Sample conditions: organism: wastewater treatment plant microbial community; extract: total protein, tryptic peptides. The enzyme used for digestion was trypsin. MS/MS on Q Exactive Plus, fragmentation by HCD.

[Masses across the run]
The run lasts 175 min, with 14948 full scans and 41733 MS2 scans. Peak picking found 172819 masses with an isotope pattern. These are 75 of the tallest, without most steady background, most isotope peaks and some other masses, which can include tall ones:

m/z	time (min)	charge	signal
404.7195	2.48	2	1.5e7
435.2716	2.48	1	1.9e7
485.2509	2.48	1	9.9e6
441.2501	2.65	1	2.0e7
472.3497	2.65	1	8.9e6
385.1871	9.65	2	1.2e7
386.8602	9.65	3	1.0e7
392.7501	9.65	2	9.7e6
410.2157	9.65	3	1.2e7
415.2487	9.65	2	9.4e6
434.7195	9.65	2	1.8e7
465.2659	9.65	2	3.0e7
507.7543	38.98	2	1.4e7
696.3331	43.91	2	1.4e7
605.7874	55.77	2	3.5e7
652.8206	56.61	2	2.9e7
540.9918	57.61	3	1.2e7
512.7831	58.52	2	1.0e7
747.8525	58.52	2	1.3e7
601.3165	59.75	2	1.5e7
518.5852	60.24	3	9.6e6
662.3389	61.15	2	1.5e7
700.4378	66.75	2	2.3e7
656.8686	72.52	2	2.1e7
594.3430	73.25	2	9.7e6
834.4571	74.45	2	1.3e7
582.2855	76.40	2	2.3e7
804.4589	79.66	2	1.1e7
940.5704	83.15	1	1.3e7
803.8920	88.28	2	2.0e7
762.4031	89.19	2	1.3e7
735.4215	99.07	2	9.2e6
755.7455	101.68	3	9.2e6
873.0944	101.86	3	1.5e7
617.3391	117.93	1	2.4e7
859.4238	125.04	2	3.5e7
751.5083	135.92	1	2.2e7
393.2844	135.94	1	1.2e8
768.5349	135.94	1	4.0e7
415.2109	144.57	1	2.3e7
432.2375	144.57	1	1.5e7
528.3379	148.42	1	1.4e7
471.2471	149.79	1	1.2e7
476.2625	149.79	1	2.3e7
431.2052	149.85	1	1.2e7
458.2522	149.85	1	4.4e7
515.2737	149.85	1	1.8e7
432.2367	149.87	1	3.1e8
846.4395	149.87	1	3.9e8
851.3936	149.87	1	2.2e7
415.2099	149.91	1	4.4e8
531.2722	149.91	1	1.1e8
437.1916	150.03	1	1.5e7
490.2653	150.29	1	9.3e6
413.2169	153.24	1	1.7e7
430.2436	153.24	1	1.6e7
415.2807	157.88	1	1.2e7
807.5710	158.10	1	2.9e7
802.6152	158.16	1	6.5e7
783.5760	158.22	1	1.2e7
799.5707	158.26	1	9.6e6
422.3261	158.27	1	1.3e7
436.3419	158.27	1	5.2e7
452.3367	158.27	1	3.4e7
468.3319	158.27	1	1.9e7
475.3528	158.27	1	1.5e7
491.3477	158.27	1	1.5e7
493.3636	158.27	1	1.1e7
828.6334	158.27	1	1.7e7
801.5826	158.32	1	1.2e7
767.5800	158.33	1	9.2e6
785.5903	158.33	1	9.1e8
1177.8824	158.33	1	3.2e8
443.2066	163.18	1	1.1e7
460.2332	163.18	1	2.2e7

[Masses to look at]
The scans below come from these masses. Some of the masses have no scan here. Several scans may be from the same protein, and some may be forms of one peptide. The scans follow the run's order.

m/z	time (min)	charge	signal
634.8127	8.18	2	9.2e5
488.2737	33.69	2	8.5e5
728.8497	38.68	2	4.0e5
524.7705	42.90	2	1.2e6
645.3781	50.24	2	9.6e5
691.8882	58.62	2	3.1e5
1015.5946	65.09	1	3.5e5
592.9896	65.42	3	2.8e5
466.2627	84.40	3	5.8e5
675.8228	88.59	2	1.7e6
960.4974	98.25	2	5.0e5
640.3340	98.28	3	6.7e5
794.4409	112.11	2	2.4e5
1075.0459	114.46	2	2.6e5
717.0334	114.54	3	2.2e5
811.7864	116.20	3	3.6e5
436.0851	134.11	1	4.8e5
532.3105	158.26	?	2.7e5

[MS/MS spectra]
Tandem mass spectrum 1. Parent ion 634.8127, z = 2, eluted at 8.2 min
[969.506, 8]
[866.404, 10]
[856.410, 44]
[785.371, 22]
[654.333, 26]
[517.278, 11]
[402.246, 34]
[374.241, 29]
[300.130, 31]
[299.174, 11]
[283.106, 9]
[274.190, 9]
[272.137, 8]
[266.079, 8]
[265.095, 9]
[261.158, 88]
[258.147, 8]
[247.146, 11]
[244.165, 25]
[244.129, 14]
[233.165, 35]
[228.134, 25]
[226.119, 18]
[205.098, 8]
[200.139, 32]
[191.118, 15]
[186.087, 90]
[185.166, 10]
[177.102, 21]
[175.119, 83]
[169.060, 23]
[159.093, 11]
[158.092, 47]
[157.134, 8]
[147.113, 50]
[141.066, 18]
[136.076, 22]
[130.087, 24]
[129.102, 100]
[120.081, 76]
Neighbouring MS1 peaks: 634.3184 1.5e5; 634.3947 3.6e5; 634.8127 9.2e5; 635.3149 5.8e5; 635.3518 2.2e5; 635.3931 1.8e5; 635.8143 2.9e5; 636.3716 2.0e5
Peak labels:
175.119 y1
274.190 y2
402.246 y3
517.278 y4
654.333 y5
785.371 y6
856.410 y7
186.087 b2
300.130 b3
169.060 b2-NH3
283.106 b3-NH3
158.092 a2
272.137 a3
299.174 internal ANI
Top candidate: NANIAMHDQVR (prob. 99%)
From: Small ribosomal subunit protein uS8 (rpsH, R4Z6S3, Candidatus Neomicrothrix)

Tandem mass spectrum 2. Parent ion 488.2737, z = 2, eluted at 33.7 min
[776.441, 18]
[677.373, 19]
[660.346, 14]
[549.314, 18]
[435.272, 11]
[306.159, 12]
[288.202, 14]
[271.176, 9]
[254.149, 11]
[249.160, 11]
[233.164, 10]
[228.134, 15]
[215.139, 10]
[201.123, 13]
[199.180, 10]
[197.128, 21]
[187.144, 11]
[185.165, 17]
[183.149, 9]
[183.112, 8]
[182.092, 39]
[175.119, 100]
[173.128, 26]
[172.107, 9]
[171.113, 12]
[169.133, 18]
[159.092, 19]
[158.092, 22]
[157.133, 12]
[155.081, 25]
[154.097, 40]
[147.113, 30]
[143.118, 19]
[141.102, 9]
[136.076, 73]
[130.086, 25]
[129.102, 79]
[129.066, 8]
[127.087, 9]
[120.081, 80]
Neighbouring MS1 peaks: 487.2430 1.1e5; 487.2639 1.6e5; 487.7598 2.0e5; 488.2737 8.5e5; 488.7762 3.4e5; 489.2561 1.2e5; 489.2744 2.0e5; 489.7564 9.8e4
Peak labels:
175.119 y1
288.202 y2
435.272 y3
549.314 y4
677.373 y5
776.441 y6
158.092 y1-NH3
660.346 y5-NH3
182.092 b2-H2O
172.107 a2
271.176 a3
120.081 imm F
Top candidate: QAVQNFLR (prob. 99%)
From: Poly(3-hydroxyalkanoate) polymerase subunit PhaC (CRU78_14025, A0A6A7RVW5, Candidatus Accumulibacter)

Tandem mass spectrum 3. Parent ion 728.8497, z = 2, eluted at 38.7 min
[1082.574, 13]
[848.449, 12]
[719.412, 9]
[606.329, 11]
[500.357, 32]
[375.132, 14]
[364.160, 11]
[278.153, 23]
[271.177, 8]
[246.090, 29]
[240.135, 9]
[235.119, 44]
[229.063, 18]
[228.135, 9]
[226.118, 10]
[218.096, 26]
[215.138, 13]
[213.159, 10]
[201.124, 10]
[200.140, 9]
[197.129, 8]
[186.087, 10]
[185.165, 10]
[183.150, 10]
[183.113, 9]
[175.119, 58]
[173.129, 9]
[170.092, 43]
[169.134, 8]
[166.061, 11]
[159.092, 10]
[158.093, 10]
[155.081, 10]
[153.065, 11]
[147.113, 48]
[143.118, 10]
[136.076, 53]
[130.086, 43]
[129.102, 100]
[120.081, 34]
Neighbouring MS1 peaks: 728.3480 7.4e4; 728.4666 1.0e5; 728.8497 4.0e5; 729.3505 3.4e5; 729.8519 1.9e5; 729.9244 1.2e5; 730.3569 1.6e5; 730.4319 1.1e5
Peak labels:
147.113 y1
278.153 y2
606.329 y6
719.412 y7
848.449 y8
1082.574 y10
246.090 b2
375.132 b3
129.102 y1-H2O
130.086 y1-NH3
229.063 b2-NH3
218.096 a2
364.160 internal EPH
Top candidate: NMEPHELAGTVMK (prob. 99%)
From: 3-ketoacyl-CoA thiolase (ACCUM_2222, A0A5S4ES12, Candidatus Accumulibacter)

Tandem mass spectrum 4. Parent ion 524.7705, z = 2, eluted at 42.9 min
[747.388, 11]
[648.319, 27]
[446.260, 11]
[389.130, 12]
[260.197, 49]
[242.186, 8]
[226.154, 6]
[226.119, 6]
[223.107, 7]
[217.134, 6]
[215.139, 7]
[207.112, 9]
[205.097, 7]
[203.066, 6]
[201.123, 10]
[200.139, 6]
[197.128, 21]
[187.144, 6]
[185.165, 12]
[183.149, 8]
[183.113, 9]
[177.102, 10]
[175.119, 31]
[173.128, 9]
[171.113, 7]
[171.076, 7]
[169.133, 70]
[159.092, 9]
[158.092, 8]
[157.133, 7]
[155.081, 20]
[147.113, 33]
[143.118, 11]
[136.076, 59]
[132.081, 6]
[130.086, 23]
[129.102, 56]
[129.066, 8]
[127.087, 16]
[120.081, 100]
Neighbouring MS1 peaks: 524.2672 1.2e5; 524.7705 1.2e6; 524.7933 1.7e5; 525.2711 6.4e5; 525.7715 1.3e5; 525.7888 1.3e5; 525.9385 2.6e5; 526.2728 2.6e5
Peak labels:
147.113 y1
260.197 y2
446.260 y4
648.319 y6
747.388 y7
205.097 b2
129.102 y1-H2O
130.086 y1-NH3
242.186 y2-H2O
177.102 a2
389.130 internal SDAD
120.081 imm F
Top candidate: FGPVSDADLK (prob. 99%)
From: Alkyl hydroperoxide reductase C (ACCUM_3620, A0A5S4ENM8, Candidatus Accumulibacter)

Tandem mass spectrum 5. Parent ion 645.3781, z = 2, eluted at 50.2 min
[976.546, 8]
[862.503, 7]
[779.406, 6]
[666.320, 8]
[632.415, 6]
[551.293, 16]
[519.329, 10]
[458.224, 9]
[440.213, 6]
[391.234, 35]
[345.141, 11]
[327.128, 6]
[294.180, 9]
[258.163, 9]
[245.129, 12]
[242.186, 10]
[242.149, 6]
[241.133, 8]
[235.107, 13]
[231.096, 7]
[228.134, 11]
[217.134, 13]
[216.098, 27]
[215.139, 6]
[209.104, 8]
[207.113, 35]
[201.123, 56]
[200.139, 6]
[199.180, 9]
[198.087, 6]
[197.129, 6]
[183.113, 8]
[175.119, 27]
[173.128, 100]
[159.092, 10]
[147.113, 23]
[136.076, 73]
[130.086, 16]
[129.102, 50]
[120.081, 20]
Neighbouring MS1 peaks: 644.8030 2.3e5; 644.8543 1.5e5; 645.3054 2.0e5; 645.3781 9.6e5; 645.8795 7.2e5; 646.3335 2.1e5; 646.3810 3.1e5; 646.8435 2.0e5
Peak labels:
147.113 y1
294.180 y2
391.234 y3
519.329 y4
632.415 y5
862.503 y7
976.546 y8
201.123 b2
129.102 y1-H2O
130.086 y1-NH3
183.113 b2-H2O
173.128 a2
198.087 internal NT-H2O
200.139 internal IN-CO
216.098 internal NT
217.134 internal PF-CO
228.134 internal IN
231.096 internal TE
242.186 internal IK
245.129 internal PF
327.128 internal NTE-H2O
345.141 internal NTE
458.224 internal INTE
120.081 imm F
Top candidate: SLINTEIKPFK (prob. 99%)
From: Alkyl hydroperoxide reductase C (ACCUM_3620, A0A5S4ENM8, Candidatus Accumulibacter)

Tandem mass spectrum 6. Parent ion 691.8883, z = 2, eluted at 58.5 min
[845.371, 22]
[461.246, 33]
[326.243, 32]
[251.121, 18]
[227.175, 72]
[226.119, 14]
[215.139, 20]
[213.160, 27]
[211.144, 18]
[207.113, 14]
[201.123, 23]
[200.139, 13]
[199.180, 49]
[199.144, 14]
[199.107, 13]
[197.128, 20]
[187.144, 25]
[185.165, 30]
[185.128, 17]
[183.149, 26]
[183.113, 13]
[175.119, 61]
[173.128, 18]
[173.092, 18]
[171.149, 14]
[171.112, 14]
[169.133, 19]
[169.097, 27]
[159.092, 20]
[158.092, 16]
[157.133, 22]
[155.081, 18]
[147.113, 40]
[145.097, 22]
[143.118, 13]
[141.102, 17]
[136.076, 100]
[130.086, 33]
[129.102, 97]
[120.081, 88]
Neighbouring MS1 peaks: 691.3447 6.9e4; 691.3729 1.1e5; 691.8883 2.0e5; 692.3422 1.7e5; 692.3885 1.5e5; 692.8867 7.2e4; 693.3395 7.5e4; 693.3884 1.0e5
Peak labels:
175.119 y1
461.246 y5
845.371 y9
227.175 b2
326.243 b3
158.092 y1-NH3
199.180 a2
Top candidate: ILVVLGPDDGTAGR (prob. 90%)
From: Large ribosomal subunit protein uL4 (rplD, R4Z2C8, Candidatus Neomicrothrix)

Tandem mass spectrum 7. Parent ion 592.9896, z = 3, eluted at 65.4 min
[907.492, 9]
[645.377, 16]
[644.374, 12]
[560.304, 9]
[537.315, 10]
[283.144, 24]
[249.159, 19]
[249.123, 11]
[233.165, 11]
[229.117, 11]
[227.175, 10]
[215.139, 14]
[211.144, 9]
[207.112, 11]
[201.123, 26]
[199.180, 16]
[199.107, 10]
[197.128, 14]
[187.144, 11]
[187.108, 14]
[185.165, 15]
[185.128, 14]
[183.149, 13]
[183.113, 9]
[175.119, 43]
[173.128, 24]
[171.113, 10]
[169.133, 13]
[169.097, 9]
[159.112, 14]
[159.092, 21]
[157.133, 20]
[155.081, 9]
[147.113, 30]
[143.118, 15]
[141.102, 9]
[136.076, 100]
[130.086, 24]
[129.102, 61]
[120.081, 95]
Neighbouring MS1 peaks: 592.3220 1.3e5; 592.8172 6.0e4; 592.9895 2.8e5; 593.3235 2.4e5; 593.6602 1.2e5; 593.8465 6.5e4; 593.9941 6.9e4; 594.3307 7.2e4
Peak labels:
147.113 y1
159.112 y3^2+
560.304 y5
129.102 y1-H2O
130.086 y1-NH3
199.107 b2-NH3
120.081 imm F
Top candidate: KSFLVNTGAEAVENAVK (prob. 60%)
From: 4-aminobutyrate--2-oxoglutarate transaminase (gabT, A0ABX1TX99, Candidatus Accumulibacter), if the peptide is right

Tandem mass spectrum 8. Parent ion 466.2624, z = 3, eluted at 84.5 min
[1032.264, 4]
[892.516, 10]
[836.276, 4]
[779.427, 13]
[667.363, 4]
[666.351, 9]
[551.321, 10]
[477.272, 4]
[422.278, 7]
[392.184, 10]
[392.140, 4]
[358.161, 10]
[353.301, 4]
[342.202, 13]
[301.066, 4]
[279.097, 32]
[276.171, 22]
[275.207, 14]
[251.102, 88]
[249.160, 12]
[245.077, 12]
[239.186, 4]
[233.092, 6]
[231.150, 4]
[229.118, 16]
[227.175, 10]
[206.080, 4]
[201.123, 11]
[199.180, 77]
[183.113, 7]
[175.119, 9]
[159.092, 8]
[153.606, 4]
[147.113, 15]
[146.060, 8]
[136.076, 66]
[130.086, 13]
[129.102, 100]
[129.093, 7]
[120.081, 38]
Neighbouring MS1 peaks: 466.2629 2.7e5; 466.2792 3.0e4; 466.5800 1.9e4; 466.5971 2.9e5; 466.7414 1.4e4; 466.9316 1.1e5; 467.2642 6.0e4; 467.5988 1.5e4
Peak labels:
147.113 y1
275.207 y2
422.278 y3
551.321 y4
666.351 y5
779.427 y6
892.516 y7
227.175 b2
342.202 b3
129.102 y1-H2O
130.086 y1-NH3
199.180 a2
201.123 internal ID-CO
229.118 internal ID
245.077 internal DE
251.102 internal DY-CO
276.171 internal FK
279.097 internal DY
358.161 internal IDE
392.184 internal IDY
120.081 imm F
136.076 imm Y
Top candidate: LIDYIIDEFKK (prob. 99%)
From: Chaperone protein DnaK (dnaK, A0A6A7RNU0, Candidatus Accumulibacter)

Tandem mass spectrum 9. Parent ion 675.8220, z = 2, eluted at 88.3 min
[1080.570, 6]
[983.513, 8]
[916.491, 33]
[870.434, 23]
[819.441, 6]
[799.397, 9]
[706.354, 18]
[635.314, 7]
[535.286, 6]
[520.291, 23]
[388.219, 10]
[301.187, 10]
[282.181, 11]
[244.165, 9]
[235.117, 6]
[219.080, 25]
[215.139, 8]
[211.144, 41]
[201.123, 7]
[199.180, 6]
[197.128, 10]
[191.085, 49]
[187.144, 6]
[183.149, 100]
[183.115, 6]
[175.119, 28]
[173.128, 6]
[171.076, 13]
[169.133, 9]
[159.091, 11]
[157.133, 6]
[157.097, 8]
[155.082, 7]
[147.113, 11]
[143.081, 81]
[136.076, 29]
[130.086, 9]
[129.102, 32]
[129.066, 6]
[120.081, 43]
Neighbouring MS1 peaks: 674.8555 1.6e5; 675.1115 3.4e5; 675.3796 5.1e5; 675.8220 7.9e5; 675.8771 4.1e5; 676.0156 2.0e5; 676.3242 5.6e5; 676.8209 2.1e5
Peak labels:
175.119 y1
520.291 y4
635.314 y5
706.354 y6
819.441 y7
916.491 y8
219.080 b2
191.085 a2
282.181 internal PIA
Top candidate: SMTDPIADMLTR (prob. 99%)
From: Small ribosomal subunit protein uS8 (rpsH, R4Z6S3, Candidatus Neomicrothrix)

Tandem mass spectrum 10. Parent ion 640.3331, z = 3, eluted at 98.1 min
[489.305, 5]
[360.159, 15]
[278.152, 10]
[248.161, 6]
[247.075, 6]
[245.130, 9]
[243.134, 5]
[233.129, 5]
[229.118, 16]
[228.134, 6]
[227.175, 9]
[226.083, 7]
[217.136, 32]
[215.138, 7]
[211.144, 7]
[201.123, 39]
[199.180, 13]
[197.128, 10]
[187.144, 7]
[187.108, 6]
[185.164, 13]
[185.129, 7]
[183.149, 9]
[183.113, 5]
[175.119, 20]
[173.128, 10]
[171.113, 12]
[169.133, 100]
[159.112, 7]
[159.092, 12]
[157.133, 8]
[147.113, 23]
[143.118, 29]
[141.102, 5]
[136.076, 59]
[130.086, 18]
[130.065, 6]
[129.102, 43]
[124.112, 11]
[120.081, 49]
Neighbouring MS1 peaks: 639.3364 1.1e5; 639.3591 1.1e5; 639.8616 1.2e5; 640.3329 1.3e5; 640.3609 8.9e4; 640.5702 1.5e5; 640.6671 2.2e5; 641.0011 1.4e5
Peak labels:
147.113 y1
278.152 y2
245.130 b2
360.159 b3
129.102 y1-H2O
130.086 y1-NH3
217.136 a2
Top candidate: LMDILDPTDKTVDALMK (prob. 45%); or LMDIIDPTDKTVDALMK (prob. 45%)
From: Small ribosomal subunit protein uS10 (rpsJ, A0A5S4EL21, Candidatus Accumulibacter)

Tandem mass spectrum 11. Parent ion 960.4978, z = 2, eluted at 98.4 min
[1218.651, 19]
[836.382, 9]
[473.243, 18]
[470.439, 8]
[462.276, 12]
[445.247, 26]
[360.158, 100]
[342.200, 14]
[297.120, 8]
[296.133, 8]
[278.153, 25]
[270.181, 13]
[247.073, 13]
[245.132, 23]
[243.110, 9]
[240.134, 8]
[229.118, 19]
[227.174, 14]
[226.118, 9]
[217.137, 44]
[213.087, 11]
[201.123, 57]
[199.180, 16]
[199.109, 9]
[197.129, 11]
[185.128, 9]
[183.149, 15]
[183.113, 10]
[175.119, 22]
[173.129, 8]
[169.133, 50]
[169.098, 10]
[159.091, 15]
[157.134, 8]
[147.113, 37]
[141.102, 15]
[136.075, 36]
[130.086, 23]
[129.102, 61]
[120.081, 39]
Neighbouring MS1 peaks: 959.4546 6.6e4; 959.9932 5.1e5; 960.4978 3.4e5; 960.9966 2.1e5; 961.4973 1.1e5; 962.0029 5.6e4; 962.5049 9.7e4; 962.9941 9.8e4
Peak labels:
147.113 y1
278.153 y2
462.276 y4
245.132 b2
360.158 b3
473.243 b4
129.102 y1-H2O
130.086 y1-NH3
445.247 y4-NH3
217.137 a2
342.200 internal DIL
Top candidate: LMDILDPTDKTVDALMK with an M+1 precursor (prob. 45%); or LMDIIDPTDKTVDALMK with an M+1 precursor (prob. 45%)
From: Small ribosomal subunit protein uS10 (rpsJ, A0A5S4EL21, Candidatus Accumulibacter)

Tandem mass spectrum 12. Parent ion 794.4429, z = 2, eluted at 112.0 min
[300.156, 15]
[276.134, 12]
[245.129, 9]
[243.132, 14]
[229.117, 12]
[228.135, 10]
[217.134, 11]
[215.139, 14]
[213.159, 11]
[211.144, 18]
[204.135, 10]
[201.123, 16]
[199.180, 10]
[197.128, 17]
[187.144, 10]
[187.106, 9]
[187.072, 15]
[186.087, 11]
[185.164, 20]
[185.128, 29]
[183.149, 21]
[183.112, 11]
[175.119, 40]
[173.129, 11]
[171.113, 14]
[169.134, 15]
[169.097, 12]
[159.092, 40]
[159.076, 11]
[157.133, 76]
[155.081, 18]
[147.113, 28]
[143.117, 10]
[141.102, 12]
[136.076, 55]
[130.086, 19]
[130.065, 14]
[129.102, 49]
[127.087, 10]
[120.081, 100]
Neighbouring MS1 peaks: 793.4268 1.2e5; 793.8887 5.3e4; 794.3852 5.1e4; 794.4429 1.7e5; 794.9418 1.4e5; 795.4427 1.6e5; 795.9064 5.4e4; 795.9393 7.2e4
Peak labels:
147.113 y1
185.128 b2
129.102 y1-H2O
130.086 y1-NH3
157.133 a2
Top candidate: AIEGMSVLELADLVK (prob. 55%); or KALATEKQMHGFVK (prob. 10%)
From: Multifunctional fusion protein (rplJL, D8PCU3, Nitrospira defluvii), if the peptide is right

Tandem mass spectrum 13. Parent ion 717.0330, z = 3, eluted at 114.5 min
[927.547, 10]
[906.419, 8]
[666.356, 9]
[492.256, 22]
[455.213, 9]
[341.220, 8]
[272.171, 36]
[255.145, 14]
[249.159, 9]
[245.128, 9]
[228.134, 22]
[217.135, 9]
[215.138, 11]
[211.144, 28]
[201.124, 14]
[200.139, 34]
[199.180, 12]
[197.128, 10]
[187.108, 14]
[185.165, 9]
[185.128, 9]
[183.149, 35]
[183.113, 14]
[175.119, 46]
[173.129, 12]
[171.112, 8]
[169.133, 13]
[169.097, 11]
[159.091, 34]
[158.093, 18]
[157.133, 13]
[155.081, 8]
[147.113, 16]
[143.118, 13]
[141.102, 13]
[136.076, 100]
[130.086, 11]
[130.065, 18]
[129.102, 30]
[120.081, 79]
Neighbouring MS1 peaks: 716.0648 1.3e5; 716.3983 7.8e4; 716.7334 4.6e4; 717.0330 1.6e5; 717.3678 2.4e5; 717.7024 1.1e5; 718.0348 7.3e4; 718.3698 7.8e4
Peak labels:
175.119 y1
272.171 y2
492.256 y4
906.419 y7
228.134 b2
341.220 b3
158.093 y1-NH3
255.145 y2-NH3
200.139 a2
143.118 internal GI-CO
171.112 internal GI
136.076 imm Y
159.091 imm W
Top candidate: NLLNQGIDVYLNNWGYPR (prob. 90%)
From: Poly(3-hydroxyalkanoate) polymerase subunit PhaC (CRU78_14025, A0A6A7RVW5, Candidatus Accumulibacter)

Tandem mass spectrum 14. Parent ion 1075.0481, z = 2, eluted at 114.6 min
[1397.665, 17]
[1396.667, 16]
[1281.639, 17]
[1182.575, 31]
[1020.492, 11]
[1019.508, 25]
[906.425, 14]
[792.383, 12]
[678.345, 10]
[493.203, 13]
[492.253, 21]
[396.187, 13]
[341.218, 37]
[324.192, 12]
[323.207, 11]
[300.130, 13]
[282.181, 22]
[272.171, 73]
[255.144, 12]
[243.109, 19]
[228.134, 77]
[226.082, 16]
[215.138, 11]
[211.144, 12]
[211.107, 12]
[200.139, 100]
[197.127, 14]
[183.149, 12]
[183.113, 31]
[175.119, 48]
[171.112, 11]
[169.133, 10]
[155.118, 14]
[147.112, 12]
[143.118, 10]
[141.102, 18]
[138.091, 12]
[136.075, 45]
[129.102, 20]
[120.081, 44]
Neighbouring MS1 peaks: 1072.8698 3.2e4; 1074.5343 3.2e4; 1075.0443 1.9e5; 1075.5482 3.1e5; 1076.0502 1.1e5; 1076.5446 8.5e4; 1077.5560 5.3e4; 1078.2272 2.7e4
The same neutral mass as scan 13, at another charge and at about the same time. Recurring here: scan 13's b2, b3, y1, y2, y4 and y7.
Peak labels:
175.119 y1
272.171 y2
492.253 y4
678.345 y5
792.383 y6
906.425 y7
1019.508 y8
1182.575 y9
1281.639 y10
1396.667 y11
228.134 b2
341.218 b3
255.144 y2-NH3
211.107 b2-NH3
323.207 b3-H2O
324.192 b3-NH3
200.139 a2
143.118 internal GI-CO
171.112 internal GI
243.109 internal NQ
300.130 internal NQG
136.075 imm Y
1397.665 y11 M+1
Top candidate: NLLNQGIDVYLNNWGYPR (prob. 99%)
From: Poly(3-hydroxyalkanoate) polymerase subunit PhaC (CRU78_14025, A0A6A7RVW5, Candidatus Accumulibacter)

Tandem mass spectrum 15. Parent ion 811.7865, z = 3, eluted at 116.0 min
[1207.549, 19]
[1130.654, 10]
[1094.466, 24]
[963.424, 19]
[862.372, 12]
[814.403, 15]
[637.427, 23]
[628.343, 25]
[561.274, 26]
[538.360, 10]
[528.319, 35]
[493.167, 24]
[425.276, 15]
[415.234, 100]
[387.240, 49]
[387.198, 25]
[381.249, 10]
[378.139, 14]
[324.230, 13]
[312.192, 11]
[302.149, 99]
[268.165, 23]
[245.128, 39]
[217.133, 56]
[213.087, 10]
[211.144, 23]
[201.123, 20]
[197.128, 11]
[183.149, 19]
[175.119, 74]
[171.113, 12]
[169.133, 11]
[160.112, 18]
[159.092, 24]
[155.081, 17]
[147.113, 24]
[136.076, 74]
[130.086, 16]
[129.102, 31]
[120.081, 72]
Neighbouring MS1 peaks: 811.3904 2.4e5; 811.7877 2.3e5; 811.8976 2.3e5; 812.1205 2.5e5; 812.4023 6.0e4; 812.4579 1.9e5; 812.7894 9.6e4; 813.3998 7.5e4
Peak labels:
175.119 y1
387.198 y3
628.343 y5
814.403 y7
312.192 b3
425.276 b4
538.360 b5
637.427 b6
171.113 a2
324.230 internal PLL
136.076 imm Y
Top candidate: TPLLIVPPLINGYEVADLQPDR (prob. 90%)
From: Poly(3-hydroxyalkanoate) polymerase subunit PhaC (CRU78_14025, A0A6A7RVW5, Candidatus Accumulibacter)

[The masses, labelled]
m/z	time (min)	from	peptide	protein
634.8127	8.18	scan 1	NANIAMHDQVR	rpsH
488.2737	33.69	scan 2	QAVQNFLR	Poly(3-hydroxyalkanoate) polymerase subunit PhaC (A0A6A7RVW5)
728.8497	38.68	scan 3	NMEPHELAGTVMK	3-ketoacyl-CoA thiolase (A0A5S4ES12)
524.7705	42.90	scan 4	FGPVSDADLK	Alkyl hydroperoxide reductase C (A0A5S4ENM8)
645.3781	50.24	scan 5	SLINTEIKPFK	Alkyl hydroperoxide reductase C (A0A5S4ENM8)
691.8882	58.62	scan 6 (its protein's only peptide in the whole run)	ILVVLGPDDGTAGR	rplD (rests on one peptide)
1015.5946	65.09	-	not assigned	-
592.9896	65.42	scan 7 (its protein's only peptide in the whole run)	KSFLVNTGAEAVENAVK (uncertain)	gabT, if the peptide is right (rests on one peptide)
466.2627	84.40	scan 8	LIDYIIDEFKK	dnaK
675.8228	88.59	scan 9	SMTDPIADMLTR	rpsH
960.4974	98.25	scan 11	LMDILDPTDKTVDALMK with an M+1 precursor (I or L uncertain)	rpsJ
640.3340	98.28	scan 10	LMDILDPTDKTVDALMK (I or L uncertain)	rpsJ
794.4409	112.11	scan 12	AIEGMSVLELADLVK (uncertain)	rplJL, if the peptide is right
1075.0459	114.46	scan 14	NLLNQGIDVYLNNWGYPR	Poly(3-hydroxyalkanoate) polymerase subunit PhaC (A0A6A7RVW5)
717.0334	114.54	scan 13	NLLNQGIDVYLNNWGYPR	Poly(3-hydroxyalkanoate) polymerase subunit PhaC (A0A6A7RVW5)
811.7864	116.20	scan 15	TPLLIVPPLINGYEVADLQPDR	Poly(3-hydroxyalkanoate) polymerase subunit PhaC (A0A6A7RVW5)
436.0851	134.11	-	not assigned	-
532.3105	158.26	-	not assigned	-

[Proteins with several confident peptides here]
- Scans 1 and 9: 2 peptides of Small ribosomal subunit protein uS8 (rpsH, R4Z6S3, Candidatus Neomicrothrix). These scans cover residues 2-13 and 16-26 of its 134 residues.
- Scans 2, 13, 14 and 15: 3 peptides of Poly(3-hydroxyalkanoate) polymerase subunit PhaC (CRU78_14025, A0A6A7RVW5, Candidatus Accumulibacter). These scans cover residues 72-93, 98-115 and 248-255 of its 368 residues.
- Scans 4 and 5: 2 peptides of Alkyl hydroperoxide reductase C (ACCUM_3620, A0A5S4ENM8, Candidatus Accumulibacter). These scans cover residues 14-24 and 33-42 of its 199 residues.